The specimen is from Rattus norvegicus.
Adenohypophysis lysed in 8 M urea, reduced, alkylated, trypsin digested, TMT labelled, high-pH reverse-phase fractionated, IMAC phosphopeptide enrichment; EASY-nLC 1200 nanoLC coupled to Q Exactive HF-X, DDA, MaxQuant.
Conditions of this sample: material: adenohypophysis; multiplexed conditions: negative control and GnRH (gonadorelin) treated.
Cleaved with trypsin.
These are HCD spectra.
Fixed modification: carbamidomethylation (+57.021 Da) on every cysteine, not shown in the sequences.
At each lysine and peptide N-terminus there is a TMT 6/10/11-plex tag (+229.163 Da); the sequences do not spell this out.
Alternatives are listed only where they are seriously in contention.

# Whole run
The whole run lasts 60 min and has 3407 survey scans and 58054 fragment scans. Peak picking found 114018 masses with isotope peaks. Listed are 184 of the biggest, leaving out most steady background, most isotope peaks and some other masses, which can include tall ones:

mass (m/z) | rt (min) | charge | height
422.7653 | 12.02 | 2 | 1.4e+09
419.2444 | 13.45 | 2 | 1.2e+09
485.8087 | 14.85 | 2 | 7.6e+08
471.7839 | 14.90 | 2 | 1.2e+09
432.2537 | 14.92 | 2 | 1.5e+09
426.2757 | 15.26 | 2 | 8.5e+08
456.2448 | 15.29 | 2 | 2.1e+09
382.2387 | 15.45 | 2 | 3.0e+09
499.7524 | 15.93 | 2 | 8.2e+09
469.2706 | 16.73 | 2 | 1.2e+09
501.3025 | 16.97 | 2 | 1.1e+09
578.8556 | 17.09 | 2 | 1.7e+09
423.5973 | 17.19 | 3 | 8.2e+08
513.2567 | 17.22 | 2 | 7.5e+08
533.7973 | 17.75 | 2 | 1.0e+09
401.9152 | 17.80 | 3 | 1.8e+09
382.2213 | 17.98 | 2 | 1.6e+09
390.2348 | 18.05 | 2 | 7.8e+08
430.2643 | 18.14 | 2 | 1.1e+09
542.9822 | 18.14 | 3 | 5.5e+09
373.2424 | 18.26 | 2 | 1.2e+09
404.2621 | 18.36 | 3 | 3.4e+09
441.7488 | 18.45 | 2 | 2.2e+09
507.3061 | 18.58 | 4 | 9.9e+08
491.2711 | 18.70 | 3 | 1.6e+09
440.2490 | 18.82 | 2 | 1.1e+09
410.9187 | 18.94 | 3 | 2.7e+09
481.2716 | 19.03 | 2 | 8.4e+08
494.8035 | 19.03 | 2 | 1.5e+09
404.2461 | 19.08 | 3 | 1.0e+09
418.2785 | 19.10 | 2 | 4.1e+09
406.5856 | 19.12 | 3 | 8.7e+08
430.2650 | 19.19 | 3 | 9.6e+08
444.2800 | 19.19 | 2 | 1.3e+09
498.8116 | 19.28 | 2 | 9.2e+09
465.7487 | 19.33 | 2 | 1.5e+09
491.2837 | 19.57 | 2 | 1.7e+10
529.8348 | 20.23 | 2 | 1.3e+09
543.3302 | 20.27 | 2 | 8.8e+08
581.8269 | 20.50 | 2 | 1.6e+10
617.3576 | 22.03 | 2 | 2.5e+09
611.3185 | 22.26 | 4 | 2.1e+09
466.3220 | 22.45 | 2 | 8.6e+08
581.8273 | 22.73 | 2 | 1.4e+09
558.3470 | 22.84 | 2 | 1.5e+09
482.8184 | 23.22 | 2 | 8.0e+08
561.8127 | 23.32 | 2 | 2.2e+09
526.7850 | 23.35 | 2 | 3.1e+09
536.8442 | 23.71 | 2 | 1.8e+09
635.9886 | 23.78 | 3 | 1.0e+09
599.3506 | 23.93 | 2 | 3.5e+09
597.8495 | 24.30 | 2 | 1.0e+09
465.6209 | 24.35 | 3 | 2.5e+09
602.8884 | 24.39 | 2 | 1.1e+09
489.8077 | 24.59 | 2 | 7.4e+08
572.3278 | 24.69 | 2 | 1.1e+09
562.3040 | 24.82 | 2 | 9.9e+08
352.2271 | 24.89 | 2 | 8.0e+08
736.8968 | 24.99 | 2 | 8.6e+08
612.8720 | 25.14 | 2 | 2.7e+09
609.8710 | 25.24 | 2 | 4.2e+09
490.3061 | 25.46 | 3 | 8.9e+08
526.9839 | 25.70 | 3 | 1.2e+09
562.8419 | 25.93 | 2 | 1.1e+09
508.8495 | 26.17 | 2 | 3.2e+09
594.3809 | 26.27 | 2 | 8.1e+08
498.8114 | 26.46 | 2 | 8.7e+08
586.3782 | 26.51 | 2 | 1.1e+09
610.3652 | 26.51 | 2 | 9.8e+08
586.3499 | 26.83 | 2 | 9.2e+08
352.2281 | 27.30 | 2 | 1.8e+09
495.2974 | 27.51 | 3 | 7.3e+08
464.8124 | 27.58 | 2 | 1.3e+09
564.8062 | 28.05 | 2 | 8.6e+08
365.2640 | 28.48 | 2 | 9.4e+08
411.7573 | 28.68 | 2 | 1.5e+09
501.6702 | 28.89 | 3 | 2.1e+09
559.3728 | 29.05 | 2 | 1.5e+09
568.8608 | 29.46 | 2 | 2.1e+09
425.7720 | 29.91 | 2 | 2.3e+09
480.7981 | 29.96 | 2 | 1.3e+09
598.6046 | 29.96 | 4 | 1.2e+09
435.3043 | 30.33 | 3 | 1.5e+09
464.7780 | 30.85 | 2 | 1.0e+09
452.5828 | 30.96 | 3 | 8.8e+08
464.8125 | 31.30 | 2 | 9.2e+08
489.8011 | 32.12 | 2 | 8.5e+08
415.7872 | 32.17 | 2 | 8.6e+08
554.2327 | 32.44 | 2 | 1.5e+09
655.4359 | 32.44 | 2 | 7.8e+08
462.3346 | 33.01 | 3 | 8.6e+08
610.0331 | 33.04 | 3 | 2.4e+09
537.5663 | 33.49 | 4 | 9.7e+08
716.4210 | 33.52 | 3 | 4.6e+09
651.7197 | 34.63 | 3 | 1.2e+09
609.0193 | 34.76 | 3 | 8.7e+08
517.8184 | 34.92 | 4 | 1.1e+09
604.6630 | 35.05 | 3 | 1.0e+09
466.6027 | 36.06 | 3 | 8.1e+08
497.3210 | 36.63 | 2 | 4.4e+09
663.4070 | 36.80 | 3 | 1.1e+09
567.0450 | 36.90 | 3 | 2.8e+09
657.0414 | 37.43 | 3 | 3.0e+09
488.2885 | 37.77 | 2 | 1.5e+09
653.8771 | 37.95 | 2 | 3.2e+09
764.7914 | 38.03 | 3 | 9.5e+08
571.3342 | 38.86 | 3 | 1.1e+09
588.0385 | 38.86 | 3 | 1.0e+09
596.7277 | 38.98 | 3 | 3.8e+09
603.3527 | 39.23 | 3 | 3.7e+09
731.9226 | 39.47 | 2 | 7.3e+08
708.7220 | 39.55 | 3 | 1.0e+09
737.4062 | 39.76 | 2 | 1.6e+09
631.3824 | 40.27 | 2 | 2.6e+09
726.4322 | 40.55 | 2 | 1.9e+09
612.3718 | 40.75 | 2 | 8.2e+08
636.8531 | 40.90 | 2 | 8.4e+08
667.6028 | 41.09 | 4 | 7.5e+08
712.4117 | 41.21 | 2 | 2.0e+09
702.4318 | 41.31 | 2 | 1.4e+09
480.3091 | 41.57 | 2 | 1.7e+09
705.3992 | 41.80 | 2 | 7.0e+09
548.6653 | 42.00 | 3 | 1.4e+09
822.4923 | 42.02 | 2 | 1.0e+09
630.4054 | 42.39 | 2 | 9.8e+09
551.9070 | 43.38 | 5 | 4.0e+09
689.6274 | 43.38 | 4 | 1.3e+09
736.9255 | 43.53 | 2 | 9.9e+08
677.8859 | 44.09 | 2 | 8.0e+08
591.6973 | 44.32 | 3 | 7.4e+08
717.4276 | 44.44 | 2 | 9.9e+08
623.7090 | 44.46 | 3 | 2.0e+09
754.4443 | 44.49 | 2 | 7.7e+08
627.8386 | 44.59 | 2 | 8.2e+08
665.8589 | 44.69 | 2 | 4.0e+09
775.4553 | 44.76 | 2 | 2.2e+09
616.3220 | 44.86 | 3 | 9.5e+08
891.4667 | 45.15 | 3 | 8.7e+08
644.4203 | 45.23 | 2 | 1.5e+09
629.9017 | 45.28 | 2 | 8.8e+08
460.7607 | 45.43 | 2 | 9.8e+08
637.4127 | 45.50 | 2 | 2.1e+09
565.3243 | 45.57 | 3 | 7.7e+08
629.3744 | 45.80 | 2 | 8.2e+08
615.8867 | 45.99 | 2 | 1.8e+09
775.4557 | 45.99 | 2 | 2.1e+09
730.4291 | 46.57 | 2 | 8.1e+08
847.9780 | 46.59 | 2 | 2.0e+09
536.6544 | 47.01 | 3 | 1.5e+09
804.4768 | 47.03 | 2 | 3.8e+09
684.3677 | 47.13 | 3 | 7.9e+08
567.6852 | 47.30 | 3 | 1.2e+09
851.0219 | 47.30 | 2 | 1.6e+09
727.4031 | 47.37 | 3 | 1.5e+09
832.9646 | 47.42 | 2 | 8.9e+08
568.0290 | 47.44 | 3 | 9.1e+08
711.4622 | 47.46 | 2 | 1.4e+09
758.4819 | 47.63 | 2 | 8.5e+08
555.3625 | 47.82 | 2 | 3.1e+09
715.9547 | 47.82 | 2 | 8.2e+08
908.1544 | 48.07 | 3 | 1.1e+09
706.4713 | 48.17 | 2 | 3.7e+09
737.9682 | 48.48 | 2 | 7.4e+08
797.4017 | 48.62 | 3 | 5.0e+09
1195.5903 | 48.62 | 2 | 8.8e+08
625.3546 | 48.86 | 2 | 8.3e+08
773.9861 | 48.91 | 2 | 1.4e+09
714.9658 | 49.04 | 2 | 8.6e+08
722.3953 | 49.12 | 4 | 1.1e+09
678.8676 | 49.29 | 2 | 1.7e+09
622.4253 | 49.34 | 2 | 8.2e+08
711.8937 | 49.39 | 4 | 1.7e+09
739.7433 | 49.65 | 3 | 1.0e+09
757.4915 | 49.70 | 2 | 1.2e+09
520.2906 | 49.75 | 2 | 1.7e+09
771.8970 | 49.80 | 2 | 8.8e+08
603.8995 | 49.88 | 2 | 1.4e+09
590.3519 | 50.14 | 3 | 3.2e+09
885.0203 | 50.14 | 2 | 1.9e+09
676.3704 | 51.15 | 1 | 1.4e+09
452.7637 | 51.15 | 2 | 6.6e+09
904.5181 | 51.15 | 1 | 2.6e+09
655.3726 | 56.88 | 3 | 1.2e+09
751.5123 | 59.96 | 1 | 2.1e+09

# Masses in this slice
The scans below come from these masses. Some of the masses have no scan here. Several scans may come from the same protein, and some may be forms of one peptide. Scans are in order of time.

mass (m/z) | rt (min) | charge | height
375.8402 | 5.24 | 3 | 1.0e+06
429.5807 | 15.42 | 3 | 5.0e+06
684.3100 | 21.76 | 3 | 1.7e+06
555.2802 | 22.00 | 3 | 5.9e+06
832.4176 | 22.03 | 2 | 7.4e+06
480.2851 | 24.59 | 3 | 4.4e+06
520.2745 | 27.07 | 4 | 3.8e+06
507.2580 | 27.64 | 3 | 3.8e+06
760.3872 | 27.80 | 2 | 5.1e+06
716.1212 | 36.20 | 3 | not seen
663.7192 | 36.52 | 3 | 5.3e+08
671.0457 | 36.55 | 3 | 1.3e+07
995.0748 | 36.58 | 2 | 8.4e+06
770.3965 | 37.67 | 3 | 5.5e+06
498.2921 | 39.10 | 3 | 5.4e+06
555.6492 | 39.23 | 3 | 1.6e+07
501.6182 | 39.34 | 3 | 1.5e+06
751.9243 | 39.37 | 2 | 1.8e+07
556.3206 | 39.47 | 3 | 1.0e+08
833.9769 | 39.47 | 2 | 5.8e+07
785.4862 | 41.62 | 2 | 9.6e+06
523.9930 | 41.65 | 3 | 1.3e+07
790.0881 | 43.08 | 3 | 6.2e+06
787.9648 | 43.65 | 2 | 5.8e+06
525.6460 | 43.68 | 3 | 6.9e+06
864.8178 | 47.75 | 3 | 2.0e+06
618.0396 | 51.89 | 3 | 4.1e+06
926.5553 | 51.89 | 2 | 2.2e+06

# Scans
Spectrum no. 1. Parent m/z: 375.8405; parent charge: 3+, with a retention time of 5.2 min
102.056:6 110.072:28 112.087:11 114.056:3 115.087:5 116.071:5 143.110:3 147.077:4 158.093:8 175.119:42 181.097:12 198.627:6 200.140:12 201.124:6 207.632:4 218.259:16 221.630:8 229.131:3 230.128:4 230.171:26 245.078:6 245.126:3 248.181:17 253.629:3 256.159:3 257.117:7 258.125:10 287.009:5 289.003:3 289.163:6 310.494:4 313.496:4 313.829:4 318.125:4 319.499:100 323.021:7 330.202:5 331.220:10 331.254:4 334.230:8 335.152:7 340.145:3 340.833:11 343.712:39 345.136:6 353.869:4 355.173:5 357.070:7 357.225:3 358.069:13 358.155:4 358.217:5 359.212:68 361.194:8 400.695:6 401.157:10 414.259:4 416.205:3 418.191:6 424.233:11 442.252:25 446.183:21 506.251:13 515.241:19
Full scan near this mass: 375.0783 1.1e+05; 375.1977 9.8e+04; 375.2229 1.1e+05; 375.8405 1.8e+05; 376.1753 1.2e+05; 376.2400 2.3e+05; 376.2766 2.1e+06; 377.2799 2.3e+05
Best candidate: EM(+15.99)EDSNR
Estimated confidence: 25%
Peak annotations:
ion	m/z
y1	175.12
y2	289.16
b1	359.21
b2	506.25
y1-NH3	158.09
b2-CH4SO	442.25
a1	331.22
immonium E	102.06
immonium R-NH3	112.09
whole tag	230.17

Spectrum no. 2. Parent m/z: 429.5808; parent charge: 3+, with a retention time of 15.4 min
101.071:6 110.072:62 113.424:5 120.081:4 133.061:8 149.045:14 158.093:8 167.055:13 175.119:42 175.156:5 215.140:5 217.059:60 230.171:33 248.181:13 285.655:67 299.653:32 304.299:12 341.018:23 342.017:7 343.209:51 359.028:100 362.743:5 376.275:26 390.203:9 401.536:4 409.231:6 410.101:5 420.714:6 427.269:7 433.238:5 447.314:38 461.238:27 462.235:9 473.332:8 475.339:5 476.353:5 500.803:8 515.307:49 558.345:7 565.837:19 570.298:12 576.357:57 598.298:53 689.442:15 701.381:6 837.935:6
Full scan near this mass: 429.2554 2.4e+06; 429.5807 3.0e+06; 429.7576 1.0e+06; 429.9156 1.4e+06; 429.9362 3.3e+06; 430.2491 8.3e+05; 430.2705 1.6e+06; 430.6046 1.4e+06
Best candidate: CAHIEAK
Estimated confidence: 99%
Peak annotations:
ion	m/z
y1	376.28
y2	447.31
y3	576.36
y4	689.44
b1	390.20
b2	461.24
b3	598.30
b3++	299.65
b5++	420.71
y3-H2O	558.35
a3	570.30
immonium H	110.07
whole tag	230.17

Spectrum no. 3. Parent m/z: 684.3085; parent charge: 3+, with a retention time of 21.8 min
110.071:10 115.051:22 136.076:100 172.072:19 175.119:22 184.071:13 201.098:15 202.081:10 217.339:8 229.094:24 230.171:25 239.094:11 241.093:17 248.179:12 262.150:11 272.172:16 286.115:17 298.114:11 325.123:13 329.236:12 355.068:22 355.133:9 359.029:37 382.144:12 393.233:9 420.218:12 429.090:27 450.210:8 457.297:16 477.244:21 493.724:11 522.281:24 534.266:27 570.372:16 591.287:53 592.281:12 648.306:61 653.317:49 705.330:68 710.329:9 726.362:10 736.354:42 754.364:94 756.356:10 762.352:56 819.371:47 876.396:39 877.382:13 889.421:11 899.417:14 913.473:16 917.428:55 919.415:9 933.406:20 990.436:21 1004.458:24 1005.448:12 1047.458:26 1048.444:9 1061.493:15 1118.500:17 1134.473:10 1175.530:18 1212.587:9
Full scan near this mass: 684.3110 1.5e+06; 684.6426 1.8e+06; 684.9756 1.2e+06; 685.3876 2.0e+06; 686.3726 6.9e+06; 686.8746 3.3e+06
Best candidate: YEMTYSGGGGGGGGGGGGTSR
Estimated confidence: 99%
Peak annotations:
ion	m/z
y1	175.12
y2	262.15
y4	420.22
y5	477.24
y6	534.27
y7	591.29
y8	648.31
y9	705.33
y10	762.35
y11	819.37
y12	876.40
y13	933.41
y14	990.44
y15	1047.46
y16	1134.47
b1	393.23
b2	522.28
b3	653.32
b4	754.36
b5	917.43
b6	1004.46
b7	1061.49
b8	1118.50
b9	1175.53
b4-H2O	736.35
b5-H2O	899.42
internal-GG	115.05
internal-GGG	172.07
internal-SGG-H2O	184.07
internal-SGG	202.08
internal-GGGG	229.09
immonium Y	136.08
whole tag	230.17

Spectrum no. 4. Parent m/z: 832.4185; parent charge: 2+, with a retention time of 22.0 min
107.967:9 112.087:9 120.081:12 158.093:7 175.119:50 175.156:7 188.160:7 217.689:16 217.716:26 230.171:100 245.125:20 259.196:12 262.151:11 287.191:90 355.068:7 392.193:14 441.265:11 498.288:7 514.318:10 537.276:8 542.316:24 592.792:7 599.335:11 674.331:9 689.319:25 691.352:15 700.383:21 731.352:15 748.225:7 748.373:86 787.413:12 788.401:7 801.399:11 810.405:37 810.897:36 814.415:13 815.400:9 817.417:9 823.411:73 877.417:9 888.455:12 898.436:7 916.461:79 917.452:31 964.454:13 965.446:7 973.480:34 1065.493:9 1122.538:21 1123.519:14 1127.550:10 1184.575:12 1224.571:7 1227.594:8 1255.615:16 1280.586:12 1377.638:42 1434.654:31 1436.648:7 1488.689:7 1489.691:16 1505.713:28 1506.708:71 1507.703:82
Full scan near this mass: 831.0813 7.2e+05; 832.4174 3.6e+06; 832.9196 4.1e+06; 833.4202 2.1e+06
Best candidate: GPGTGTSEGPGGAFSR
Estimated confidence: 99%
Peak annotations:
ion	m/z
y1	175.12
y2	262.15
y5	537.28
y7	691.35
y8	748.37
y9	877.42
y10	964.45
y11	1065.49
y14	1280.59
y15	1377.64
y15++	689.32
b1	287.19
b3	441.27
b4	542.32
b5	599.34
b6	700.38
b7	787.41
b8	916.46
b9	973.48
b11	1127.55
b12	1184.58
b13	1255.62
y1-NH3	158.09
y2-NH3	245.13
y3-NH3	392.19
y7-NH3	674.33
y8-NH3	731.35
a1	259.20
a4	514.32
prec-H2O++	823.41
immonium R-NH3	112.09
immonium F	120.08
whole tag	230.17

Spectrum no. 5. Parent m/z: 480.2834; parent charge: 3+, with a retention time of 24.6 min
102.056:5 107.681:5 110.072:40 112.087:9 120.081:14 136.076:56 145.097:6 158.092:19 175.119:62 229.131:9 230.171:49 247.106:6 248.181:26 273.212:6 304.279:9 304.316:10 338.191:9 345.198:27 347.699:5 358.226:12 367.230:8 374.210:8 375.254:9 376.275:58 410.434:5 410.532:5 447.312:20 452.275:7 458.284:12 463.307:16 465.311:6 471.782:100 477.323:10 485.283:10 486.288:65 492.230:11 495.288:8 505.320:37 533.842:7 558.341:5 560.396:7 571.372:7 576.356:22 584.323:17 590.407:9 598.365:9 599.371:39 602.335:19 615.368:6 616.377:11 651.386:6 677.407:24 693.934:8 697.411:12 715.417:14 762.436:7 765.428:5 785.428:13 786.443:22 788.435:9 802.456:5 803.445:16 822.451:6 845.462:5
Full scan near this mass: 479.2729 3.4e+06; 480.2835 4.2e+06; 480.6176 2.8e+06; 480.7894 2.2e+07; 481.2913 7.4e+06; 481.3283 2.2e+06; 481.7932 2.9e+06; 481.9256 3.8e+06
Best candidate: QQIYTAEK
Estimated confidence: 99%
Peak annotations:
ion	m/z
y1	376.28
y2	505.32
y3	576.36
y4	677.41
b1	358.23
b2	486.29
b3	599.37
b4	762.44
y3-H2O	558.34
y5-H2O	822.45
a3	571.37
immonium E	102.06
immonium Y	136.08
whole tag	230.17

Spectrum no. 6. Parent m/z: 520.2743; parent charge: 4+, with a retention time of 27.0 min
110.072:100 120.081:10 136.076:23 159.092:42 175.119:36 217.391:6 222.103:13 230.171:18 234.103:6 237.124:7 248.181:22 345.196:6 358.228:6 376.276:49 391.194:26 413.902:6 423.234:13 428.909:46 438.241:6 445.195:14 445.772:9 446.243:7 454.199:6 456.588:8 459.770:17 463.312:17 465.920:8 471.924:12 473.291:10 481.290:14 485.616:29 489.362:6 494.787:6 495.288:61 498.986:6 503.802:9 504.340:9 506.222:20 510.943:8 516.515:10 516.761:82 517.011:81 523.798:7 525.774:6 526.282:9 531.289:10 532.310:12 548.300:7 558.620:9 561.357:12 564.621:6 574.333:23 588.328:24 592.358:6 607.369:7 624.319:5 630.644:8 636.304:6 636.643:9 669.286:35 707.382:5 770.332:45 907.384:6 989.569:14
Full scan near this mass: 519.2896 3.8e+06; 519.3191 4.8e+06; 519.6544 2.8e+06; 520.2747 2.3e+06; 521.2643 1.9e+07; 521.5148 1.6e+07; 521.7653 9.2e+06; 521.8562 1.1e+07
Best candidate: GVSLSNHHFYDESK
Estimated confidence: 75%
Peak annotations:
ion	m/z
y1	376.28
y2	463.31
y3	592.36
y4	707.38
b3	473.29
b8++	531.29
y3-H2O	574.33
immonium H	110.07
immonium F	120.08
immonium Y	136.08
whole tag	230.17

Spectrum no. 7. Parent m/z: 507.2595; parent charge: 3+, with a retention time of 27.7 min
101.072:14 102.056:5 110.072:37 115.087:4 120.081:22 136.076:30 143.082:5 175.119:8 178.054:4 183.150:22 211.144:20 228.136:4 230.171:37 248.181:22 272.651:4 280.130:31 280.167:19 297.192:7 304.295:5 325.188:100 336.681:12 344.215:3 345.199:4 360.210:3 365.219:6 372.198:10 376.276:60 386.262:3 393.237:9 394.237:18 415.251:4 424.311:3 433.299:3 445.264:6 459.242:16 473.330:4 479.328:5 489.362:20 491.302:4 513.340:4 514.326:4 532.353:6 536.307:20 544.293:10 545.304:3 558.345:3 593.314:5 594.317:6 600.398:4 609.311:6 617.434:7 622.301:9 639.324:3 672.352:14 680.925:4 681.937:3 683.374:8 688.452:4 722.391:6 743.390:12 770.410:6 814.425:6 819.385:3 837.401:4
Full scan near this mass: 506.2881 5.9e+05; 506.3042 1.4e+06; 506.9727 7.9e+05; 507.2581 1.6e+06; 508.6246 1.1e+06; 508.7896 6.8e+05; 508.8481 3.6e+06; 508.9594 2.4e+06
Best candidate: DNYQSFCK
Estimated confidence: 99%
Peak annotations:
ion	m/z
y1	376.28
y2	536.31
y3	683.37
y4	770.41
b1	345.20
b2	459.24
b3	622.30
b5	837.40
b5-H2O	819.39
a3	594.32
immonium Q	101.07
immonium F	120.08
immonium Y	136.08
whole tag	230.17

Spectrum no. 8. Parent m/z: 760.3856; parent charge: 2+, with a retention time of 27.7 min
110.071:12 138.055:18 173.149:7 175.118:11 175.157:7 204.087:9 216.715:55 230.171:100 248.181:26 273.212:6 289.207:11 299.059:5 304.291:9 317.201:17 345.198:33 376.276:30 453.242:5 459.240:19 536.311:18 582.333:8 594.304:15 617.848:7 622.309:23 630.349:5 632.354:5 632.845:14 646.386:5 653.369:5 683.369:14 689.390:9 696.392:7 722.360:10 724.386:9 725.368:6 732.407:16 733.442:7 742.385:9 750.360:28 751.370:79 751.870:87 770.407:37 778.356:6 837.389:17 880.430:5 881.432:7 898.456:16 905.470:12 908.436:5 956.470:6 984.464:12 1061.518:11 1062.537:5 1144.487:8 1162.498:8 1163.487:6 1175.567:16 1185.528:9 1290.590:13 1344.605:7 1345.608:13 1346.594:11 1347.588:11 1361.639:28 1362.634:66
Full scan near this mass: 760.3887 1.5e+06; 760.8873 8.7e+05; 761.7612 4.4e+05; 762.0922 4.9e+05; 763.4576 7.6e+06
Same neutral mass as scan 7, in a different charge state and at about the same time. Shared peaks include scan 7's b1, b2, b3, b5, y1, y2, y3 and y4.
Best candidate: DNYQSFCK
Estimated confidence: 99%
Peak annotations:
ion	m/z
y1	376.28
y2	536.31
y3	683.37
y4	770.41
y5	898.46
y6	1061.52
y7	1175.57
b1	345.20
b2	459.24
b3	622.31
b4	750.36
b5	837.39
b6	984.46
b7	1144.49
y5-NH3	881.43
a1	317.20
a3	594.30
a6	956.47
prec-H2O++	751.37
prec-NH3++	751.87
whole tag	230.17

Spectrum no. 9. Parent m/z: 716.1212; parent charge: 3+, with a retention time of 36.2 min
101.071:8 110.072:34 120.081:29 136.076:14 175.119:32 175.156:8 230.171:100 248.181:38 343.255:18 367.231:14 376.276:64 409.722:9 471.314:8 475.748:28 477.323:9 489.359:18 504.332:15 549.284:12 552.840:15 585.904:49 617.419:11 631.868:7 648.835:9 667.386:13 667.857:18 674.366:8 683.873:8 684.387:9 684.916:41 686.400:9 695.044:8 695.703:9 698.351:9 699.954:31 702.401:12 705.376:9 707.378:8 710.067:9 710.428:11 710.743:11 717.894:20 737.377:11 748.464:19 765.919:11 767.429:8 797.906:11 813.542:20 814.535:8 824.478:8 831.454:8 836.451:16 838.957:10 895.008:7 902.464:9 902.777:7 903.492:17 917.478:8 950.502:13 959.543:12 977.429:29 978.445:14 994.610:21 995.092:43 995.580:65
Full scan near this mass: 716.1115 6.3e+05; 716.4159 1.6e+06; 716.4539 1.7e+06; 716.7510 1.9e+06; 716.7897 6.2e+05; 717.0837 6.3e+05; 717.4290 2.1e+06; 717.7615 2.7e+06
Best candidate: KKPLEDLVCK
Estimated confidence: 60%
Peak annotations:
ion	m/z
y1	376.28
y4	748.46
b6++	699.95
whole tag	230.17

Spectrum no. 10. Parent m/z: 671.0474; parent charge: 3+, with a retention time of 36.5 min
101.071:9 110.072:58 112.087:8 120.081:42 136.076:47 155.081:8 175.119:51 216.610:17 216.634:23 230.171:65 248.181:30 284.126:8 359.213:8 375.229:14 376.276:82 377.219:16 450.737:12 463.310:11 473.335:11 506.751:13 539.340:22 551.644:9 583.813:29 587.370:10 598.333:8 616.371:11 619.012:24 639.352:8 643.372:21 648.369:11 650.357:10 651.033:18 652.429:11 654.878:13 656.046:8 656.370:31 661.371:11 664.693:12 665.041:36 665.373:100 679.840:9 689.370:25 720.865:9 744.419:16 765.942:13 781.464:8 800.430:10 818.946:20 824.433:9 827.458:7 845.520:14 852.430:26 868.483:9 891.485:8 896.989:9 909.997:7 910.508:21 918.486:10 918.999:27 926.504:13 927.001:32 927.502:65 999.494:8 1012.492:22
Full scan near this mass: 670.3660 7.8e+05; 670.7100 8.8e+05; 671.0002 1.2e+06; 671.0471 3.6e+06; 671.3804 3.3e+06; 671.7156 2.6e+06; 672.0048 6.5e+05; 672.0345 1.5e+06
Best candidate: no reliable match

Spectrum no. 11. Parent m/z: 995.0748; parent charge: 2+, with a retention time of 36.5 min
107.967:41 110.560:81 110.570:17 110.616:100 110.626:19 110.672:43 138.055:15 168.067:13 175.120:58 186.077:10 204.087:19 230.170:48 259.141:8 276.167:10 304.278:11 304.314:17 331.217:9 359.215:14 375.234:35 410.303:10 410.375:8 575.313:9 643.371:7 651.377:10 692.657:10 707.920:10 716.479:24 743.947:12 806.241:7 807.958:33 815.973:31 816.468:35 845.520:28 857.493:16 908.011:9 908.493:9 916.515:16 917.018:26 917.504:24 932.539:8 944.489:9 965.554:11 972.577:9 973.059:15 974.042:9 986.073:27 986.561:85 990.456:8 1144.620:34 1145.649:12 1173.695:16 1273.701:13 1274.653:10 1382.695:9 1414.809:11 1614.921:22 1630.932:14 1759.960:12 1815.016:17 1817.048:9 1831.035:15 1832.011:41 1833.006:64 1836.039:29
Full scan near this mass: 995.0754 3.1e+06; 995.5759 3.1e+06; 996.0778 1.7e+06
Best candidate: EKESLQQLAEVTR
Estimated confidence: 99%
Peak annotations:
ion	m/z
y1	175.12
y2	276.17
y3	375.23
y5	575.31
y7	816.47
y10	1144.62
y12	1630.93
y12++	815.97
b1	359.22
b2	716.48
b3	845.52
b4	932.54
b6	1173.70
b7++	651.38
b8	1414.81
b8++	707.92
b10	1614.92
b10++	807.96
b11++	857.49
b12	1815.02
b12++	908.01
y2-NH3	259.14
a1	331.22
prec-H2O++	986.07
prec-NH3++	986.56
whole tag	230.17

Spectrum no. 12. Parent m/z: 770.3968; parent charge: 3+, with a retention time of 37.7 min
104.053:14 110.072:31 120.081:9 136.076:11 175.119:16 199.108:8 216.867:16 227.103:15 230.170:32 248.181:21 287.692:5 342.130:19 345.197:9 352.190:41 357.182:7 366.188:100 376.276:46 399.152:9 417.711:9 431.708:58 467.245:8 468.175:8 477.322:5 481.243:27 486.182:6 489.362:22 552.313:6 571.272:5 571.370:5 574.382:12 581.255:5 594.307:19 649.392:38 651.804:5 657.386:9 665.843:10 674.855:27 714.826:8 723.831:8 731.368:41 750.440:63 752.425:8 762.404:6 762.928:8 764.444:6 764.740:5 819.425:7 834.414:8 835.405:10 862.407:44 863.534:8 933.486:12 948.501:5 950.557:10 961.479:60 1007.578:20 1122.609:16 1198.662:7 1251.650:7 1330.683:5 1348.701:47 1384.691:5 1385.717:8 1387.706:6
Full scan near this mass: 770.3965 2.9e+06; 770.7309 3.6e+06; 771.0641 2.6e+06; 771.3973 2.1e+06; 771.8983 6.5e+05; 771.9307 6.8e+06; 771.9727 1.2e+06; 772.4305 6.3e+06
Best candidate: YNSHMVPEDGSLTCLK
Estimated confidence: 99%
Peak annotations:
ion	m/z
y1	376.28
y2	489.36
y3	649.39
y4	750.44
y6	950.56
y7	1007.58
y8	1122.61
y9	1251.65
y10	1348.70
y10++	674.86
b3	594.31
b4	731.37
b4++	366.19
b5	862.41
b5++	431.71
b6	961.48
b6++	481.24
b9++	651.80
b11++	723.83
y10-H2O	1330.68
y10-H2O++	665.84
b4-H2O++	357.18
b11-H2O++	714.83
a5	834.41
a6	933.49
internal-PE-CO	199.11
internal-PE	227.10
internal-PED	342.13
internal-PEDG	399.15
internal-PEDGS	486.18
immonium M	104.05
immonium H	110.07
immonium Y	136.08
whole tag	230.17

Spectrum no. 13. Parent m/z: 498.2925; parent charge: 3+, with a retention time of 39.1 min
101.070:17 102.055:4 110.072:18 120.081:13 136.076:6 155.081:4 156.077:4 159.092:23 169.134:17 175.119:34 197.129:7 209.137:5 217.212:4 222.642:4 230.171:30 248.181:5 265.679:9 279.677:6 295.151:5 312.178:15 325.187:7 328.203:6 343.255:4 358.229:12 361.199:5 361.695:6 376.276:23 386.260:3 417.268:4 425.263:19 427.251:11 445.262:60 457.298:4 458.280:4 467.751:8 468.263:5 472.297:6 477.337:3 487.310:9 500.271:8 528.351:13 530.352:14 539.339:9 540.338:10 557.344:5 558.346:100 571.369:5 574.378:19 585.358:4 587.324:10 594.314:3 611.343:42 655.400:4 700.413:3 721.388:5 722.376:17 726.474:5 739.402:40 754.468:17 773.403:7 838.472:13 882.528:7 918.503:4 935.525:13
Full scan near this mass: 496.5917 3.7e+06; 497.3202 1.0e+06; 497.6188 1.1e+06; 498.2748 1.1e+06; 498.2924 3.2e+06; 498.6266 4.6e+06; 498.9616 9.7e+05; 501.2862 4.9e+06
Best candidate: QSLPVQWLHR
Estimated confidence: 99%
Peak annotations:
ion	m/z
y1	175.12
y2	312.18
y3	425.26
y4	611.34
y5	739.40
y6	838.47
y7	935.53
y7++	468.26
b1	358.23
b2	445.26
b3	558.35
b4	655.40
b5	754.47
b6	882.53
y2-NH3	295.15
y4-NH3	594.31
y5-NH3	722.38
y5-NH3++	361.70
y7-NH3	918.50
b2-H2O	427.25
b3-H2O	540.34
a2	417.27
a3	530.35
a5	726.47
internal-PV-CO	169.13
internal-PV	197.13
internal-PVQ	325.19
immonium Q	101.07
immonium H	110.07
immonium W	159.09
whole tag	230.17

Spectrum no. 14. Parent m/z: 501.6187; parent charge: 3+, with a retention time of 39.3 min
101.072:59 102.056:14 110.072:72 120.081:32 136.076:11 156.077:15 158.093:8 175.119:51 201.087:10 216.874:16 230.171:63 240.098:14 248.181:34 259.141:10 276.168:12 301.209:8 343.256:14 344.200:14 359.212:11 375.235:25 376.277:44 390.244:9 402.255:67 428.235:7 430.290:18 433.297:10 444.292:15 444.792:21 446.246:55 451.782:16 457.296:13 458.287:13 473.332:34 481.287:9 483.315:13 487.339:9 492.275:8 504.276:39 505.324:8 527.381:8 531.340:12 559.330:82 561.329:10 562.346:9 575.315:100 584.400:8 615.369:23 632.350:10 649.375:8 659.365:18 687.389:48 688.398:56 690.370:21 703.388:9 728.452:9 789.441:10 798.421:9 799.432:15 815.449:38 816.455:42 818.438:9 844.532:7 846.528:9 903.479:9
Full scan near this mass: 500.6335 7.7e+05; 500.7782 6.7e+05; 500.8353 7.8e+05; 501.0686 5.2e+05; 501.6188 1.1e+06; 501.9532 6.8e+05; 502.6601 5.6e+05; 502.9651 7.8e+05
Compared with scan 11, this peptide measures about 486.30 Da lighter. Shared peaks include scan 11's b1, y1, y2, y3, y5 and y7. Moved by the same mass: scan 11's b4 to 446.25 (b2 here), b6 to 687.39 (b4 here).
Best candidate: ESLQQLAEVTR
Estimated confidence: 99%
Peak annotations:
ion	m/z
y1	175.12
y2	276.17
y3	375.24
y4	504.28
y5	575.32
y6	688.40
y7	816.46
b1	359.21
b2	446.25
b3	559.33
b4	687.39
b5	815.45
y1-NH3	158.09
y2-NH3	259.14
y7-NH3	799.43
b2-H2O	428.24
b5-NH3	798.42
a3	531.34
internal-AE	201.09
immonium Q	101.07
immonium E	102.06
whole tag	230.17

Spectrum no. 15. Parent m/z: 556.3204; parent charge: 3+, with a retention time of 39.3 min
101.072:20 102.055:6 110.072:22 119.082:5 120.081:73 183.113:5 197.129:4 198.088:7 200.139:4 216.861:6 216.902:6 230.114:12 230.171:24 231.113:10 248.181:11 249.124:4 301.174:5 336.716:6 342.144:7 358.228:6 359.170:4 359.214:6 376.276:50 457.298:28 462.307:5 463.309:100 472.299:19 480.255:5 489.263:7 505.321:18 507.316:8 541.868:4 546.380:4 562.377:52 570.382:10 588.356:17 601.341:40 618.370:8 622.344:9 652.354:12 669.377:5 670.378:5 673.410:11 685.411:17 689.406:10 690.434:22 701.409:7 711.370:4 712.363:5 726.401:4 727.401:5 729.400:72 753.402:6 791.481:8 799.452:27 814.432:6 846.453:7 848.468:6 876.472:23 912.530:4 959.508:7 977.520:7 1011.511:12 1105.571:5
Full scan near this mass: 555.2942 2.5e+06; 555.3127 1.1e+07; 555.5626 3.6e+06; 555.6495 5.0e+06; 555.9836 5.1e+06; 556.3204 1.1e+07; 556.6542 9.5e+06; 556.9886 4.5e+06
Best candidate: ELEQFTQVSK
Estimated confidence: 99%
Peak annotations:
ion	m/z
y1	376.28
y2	463.31
y3	562.38
y4	690.43
y5	791.48
b1	359.21
b2	472.30
b3	601.34
b4	729.40
b5	876.47
b6	977.52
b7	1105.57
y4-NH3	673.41
y4-H2O++	336.72
b6-H2O	959.51
a4	701.41
a5	848.47
internal-TQ	230.11
internal-FT-H2O	231.11
internal-FT	249.12
immonium Q	101.07
immonium E	102.06
immonium F	120.08
whole tag	230.17

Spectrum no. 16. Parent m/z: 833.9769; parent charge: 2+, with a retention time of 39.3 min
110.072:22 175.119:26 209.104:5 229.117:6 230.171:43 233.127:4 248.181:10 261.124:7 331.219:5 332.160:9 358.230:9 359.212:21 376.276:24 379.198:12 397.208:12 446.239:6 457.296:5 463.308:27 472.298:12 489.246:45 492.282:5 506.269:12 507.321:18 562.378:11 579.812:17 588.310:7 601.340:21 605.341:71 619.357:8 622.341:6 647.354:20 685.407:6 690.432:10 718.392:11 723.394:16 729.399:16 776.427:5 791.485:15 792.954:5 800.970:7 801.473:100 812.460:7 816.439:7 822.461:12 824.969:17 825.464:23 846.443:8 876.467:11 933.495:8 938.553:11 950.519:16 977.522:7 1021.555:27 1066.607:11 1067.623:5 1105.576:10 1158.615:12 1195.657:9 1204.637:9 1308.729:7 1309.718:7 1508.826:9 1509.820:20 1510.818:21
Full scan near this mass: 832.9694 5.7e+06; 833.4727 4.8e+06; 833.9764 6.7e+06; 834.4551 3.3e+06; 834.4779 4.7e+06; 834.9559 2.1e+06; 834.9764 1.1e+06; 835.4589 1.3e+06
Same neutral mass as scan 15, at another charge and at about the same time. Recurring here: scan 15's b5, b6, b7, y1, y2, y3, y4 and y5.
Best candidate: ELEQFTQVSK
Estimated confidence: 99%
Peak annotations:
ion	m/z
y1	376.28
y2	463.31
y3	562.38
y4	690.43
y5	791.49
y6	938.55
y7	1066.61
y8	1195.66
y9	1308.73
b1	359.21
b2	472.30
b3	601.34
b4	729.40
b5	876.47
b6	977.52
b7	1105.58
b8	1204.64
a1	331.22
prec-H2O++	824.97
prec-NH3++	825.46
whole tag	230.17

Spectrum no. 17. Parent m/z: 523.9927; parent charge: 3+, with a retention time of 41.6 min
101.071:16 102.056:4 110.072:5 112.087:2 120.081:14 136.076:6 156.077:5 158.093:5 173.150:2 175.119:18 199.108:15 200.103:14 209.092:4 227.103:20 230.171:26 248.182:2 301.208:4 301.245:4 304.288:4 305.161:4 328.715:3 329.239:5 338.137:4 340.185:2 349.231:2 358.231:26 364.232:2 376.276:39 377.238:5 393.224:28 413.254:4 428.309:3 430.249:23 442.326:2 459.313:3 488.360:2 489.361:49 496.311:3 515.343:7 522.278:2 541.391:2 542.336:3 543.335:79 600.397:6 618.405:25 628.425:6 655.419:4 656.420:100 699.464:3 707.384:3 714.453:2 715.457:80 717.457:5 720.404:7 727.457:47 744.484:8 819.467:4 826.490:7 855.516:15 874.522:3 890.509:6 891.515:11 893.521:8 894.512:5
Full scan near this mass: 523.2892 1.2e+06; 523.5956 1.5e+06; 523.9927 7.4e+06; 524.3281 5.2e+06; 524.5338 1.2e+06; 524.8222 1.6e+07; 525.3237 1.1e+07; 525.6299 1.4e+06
Best candidate: AELIAQPELK
Estimated confidence: 99%
Peak annotations:
ion	m/z
y1	376.28
y2	489.36
y3	618.41
y4	715.46
y4++	358.23
b1	301.21
b2	430.25
b3	543.34
b4	656.42
b5	727.46
b6	855.52
y3-H2O	600.40
y4-H2O++	349.23
y5-NH3	826.49
y5-H2O++	413.25
a3	515.34
a4	628.43
a5	699.46
internal-PE-CO	199.11
internal-AQ	200.10
internal-PE-H2O	209.09
internal-PE	227.10
internal-PEL	340.19
immonium Q	101.07
immonium E	102.06
whole tag	230.17

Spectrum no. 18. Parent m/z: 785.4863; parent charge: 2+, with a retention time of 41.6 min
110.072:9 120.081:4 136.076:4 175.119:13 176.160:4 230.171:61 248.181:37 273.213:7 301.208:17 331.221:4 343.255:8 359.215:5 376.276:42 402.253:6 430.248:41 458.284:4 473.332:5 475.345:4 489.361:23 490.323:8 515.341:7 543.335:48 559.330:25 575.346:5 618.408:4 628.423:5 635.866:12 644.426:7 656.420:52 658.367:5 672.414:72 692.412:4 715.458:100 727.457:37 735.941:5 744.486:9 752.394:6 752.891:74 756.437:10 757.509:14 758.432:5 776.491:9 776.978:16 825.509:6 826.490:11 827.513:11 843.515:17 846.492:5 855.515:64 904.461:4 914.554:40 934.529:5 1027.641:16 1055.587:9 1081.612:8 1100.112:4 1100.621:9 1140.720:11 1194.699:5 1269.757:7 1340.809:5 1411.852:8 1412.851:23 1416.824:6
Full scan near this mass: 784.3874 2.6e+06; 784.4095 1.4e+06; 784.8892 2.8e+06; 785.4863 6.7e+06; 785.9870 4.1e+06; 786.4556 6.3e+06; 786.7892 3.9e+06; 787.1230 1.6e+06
The same neutral mass as scan 17, at another charge and at about the same time. The peaks in common include that scan's b3, b4, b5, b6, y1, y2, y3 and y4.
Best candidate: AELIAQPELK
Estimated confidence: 99%
Peak annotations:
ion	m/z
y1	376.28
y2	489.36
y3	618.41
y4	715.46
y5	843.52
y6	914.55
y7	1027.64
y8	1140.72
y9	1269.76
b1	301.21
b2	430.25
b3	543.34
b4	656.42
b5	727.46
b6	855.52
b8	1081.61
b9	1194.70
y5-H2O	825.51
y5-NH3	826.49
a1	273.21
a2	402.25
a3	515.34
a4	628.42
prec-NH3++	776.98
whole tag	230.17

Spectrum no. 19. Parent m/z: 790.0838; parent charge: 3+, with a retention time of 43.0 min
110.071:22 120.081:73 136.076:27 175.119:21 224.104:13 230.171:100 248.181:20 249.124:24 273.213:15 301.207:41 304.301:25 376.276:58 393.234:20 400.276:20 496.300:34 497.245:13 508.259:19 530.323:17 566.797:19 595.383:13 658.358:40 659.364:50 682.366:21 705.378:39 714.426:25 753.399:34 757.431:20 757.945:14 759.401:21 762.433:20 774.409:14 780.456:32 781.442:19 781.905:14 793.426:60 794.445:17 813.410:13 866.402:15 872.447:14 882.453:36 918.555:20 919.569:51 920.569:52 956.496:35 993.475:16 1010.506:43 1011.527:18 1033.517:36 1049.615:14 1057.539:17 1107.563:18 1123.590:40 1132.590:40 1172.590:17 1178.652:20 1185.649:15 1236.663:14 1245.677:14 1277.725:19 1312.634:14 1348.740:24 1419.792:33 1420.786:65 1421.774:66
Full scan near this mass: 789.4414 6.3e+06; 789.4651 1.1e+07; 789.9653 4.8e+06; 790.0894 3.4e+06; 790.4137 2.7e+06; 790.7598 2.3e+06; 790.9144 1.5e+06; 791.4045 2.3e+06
Best candidate: TM(+15.99)VQSPSGVILQEAADIHAR
Estimated confidence: 90%
Peak annotations:
ion	m/z
y1	175.12
y4	496.30
y6	682.37
y7	753.40
y8	882.45
y9	1010.51
y10	1123.59
y11	1236.66
b4	705.38
b8	1033.52
b9	1132.59
b10	1245.68
y9-NH3	993.48
y9-NH3++	497.25
y12-H2O++	659.36
b5-H2O	774.41
b6-NH3	872.45
immonium H	110.07
whole tag	230.17

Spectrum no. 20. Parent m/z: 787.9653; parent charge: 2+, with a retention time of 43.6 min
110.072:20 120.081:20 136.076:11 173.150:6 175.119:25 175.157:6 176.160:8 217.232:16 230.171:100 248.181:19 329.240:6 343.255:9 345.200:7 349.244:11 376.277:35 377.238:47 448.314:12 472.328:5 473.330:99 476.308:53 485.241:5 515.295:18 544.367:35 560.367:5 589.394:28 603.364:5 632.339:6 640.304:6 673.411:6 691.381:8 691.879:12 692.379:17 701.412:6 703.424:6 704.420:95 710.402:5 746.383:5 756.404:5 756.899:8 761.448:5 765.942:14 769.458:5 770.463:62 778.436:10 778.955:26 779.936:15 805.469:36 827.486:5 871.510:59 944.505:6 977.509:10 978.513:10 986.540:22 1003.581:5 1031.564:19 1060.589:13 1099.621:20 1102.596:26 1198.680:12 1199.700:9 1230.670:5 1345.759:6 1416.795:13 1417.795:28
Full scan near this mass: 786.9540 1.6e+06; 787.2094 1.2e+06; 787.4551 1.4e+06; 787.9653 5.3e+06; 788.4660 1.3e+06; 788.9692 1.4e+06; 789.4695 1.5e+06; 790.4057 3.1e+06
Best candidate: FVIDTPEAPK
Estimated confidence: 99%
Peak annotations:
ion	m/z
y1	376.28
y2	473.33
y3	544.37
y4	673.41
y5	770.46
y6	871.51
y7	986.54
y8	1099.62
y9	1198.68
b1	377.24
b2	476.31
b3	589.39
b4	704.42
b5	805.47
b7	1031.56
b8	1102.60
a1	349.24
a2	448.31
prec-H2O++	778.96
immonium F	120.08
whole tag	230.17

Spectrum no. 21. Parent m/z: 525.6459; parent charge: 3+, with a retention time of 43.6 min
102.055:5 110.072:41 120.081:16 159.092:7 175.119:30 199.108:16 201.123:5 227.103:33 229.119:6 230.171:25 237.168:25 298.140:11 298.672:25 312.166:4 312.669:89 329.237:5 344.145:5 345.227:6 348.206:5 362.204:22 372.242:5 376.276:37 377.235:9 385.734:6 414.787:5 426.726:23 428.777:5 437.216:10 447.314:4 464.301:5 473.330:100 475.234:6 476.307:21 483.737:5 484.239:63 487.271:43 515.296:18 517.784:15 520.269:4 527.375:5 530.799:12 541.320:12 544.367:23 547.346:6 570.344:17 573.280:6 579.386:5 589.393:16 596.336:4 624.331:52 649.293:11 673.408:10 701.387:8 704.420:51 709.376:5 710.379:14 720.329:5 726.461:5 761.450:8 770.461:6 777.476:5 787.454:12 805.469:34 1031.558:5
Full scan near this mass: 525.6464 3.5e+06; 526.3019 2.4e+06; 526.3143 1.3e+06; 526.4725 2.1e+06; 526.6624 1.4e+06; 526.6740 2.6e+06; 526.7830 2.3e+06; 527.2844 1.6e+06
The same neutral mass as scan 20, in a different charge state and at about the same time. Recurring here: that scan's b4, b5, b7, y1, y2, y3, y4 and y5.
Best candidate: FVIDTPEAPK
Estimated confidence: 99%
Peak annotations:
ion	m/z
y1	376.28
y2	473.33
y2++	237.17
y3	544.37
y4	673.41
y5	770.46
y5++	385.73
b1	377.24
b2	476.31
b3	589.39
b4	704.42
b5	805.47
b7	1031.56
b5-H2O	787.45
a5	777.48
internal-PEA	298.14
immonium E	102.06
immonium F	120.08
whole tag	230.17

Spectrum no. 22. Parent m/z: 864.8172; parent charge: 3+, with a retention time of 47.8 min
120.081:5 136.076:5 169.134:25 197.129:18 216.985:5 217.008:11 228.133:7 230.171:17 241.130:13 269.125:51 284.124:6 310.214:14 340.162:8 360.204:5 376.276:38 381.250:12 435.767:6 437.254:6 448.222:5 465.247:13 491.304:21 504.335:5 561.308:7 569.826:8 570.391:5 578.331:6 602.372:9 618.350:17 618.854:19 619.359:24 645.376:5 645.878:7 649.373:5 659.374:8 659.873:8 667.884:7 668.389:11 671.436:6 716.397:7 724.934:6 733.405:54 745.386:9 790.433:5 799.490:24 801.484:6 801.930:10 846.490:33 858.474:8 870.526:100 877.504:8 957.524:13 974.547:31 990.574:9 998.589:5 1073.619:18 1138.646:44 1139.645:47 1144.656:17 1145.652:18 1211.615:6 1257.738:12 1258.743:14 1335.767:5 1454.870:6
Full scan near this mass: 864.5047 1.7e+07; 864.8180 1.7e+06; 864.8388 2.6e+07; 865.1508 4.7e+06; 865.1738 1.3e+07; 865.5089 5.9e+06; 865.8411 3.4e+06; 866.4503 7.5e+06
Best candidate: ENDKQETWLLMELQK
Estimated confidence: 90%
Peak annotations:
ion	m/z
y1	376.28
y2	504.34
y5	877.50
y6	990.57
y8++	645.38
b8++	745.39
b9++	801.93
b10++	858.47
whole tag	230.17
y8++ M+1	645.88
Likely also present: LGGLTQAPGNPVLAVQINQDK [z=3] - y2 491.30, y3 619.36, y4 733.41, b6 799.49, y5 846.49, b7 870.53, y6 974.55, y7 1073.62, b10 1138.65, y8 1144.66, y9 1257.74

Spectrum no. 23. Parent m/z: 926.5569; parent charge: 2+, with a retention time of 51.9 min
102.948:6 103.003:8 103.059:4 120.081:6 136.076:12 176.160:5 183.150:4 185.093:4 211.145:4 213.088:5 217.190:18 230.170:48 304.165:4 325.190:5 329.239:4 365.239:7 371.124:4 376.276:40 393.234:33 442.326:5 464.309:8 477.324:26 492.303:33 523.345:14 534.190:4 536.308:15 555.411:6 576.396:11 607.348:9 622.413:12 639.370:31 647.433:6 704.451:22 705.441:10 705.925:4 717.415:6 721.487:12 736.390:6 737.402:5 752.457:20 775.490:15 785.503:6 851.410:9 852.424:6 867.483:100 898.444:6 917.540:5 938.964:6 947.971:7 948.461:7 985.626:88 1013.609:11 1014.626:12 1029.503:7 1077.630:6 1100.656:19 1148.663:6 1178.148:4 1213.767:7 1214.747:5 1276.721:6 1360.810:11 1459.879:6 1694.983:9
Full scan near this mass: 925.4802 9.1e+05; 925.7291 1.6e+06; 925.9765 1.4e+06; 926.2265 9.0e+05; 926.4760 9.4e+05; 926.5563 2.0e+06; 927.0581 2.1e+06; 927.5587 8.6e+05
Best candidate: YVFLDPLAGAVTK
Estimated confidence: 99%
Peak annotations:
ion	m/z
y1	376.28
y2	477.32
y3	576.40
y4	647.43
y5	704.45
y6	775.49
y8	985.63
y9	1100.66
y11	1360.81
y12	1459.88
b1	393.23
b2	492.30
b3	639.37
b4	752.46
b5	867.48
b7	1077.63
b8	1148.66
b10	1276.72
a1	365.24
a2	464.31
prec-H2O++	917.54
internal-PL-CO	183.15
internal-DP-CO	185.09
internal-PL	211.15
internal-DP	213.09
immonium F	120.08
immonium Y	136.08
whole tag	230.17

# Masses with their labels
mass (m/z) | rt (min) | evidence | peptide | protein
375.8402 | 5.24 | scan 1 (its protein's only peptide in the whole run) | EM(+15.99)EDSNR (only a guess) | Sclt1, if the peptide is right (rests on one peptide)
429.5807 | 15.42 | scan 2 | CAHIEAK | Nap1l4
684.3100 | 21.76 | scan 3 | YEMTYSGGGGGGGGGGGGTSR | Dsp
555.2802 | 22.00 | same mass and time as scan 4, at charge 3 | GPGTGTSEGPGGAFSR | Washc1
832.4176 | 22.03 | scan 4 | GPGTGTSEGPGGAFSR | Washc1
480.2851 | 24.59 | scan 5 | QQIYTAEK | Dsp
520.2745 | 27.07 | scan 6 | GVSLSNHHFYDESK (uncertain) | Prkcsh, if the peptide is right
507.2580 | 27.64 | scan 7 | DNYQSFCK | Dsp
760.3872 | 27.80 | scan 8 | DNYQSFCK | Dsp
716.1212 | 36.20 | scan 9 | KKPLEDLVCK (uncertain) | Ltn1, if the peptide is right
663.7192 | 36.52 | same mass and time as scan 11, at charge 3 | EKESLQQLAEVTR | Prkcsh
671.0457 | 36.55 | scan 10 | unlabelled | -
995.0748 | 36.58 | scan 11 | EKESLQQLAEVTR | Prkcsh
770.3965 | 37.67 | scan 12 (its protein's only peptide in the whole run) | YNSHMVPEDGSLTCLK | Similar to SEC14 (S. cerevisiae)-like 2 (Predicted), isoform CRA_a (A6IKE3) (rests on one peptide)
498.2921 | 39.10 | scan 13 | QSLPVQWLHR | Ltn1
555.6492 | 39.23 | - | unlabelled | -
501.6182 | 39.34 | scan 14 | ESLQQLAEVTR | Prkcsh
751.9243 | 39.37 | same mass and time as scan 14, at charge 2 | ESLQQLAEVTR | Prkcsh
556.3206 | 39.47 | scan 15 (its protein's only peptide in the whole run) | ELEQFTQVSK | Ndufb10 (rests on one peptide)
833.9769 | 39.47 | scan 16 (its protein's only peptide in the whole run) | ELEQFTQVSK | Ndufb10 (rests on one peptide)
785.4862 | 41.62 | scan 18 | AELIAQPELK | Dsp
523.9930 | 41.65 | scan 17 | AELIAQPELK | Dsp
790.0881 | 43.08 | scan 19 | TM(+15.99)VQSPSGVILQEAADIHAR | Dsp
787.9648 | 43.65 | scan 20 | FVIDTPEAPK | Ltn1
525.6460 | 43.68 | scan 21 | FVIDTPEAPK | Ltn1
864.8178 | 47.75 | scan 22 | ENDKQETWLLMELQK | Dsp
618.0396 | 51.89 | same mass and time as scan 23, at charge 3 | YVFLDPLAGAVTK | Washc1
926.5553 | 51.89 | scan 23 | YVFLDPLAGAVTK | Washc1

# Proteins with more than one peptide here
- Scans 3, 5, 7, 8, 17, 18, 19 and 22: 6 peptides of Desmoplakin (Dsp, F1LMV6). These scans cover residues 28-48, 94-103, 667-681, 900-907, 990-1009 and 2091-2098 of its 2877 residues.
- Scans 4 and 23: 2 peptides of WASH complex subunit 1 (Washc1, B2RYF7). These scans cover residues 186-198 and 435-450 of its 475 residues.
- Scans 11 and 14: 2 peptides of Glucosidase 2 subunit beta (Prkcsh, F7EM53). These scans cover residues 122-134 of its 525 residues. Scan 6 may belong here too.
- Scans 13, 20 and 21: 2 peptides of E3 ubiquitin-protein ligase listerin (Ltn1, F1M9Q3). These scans cover residues 572-581 and 991-1000 of its 1798 residues. Scan 9 may belong here too.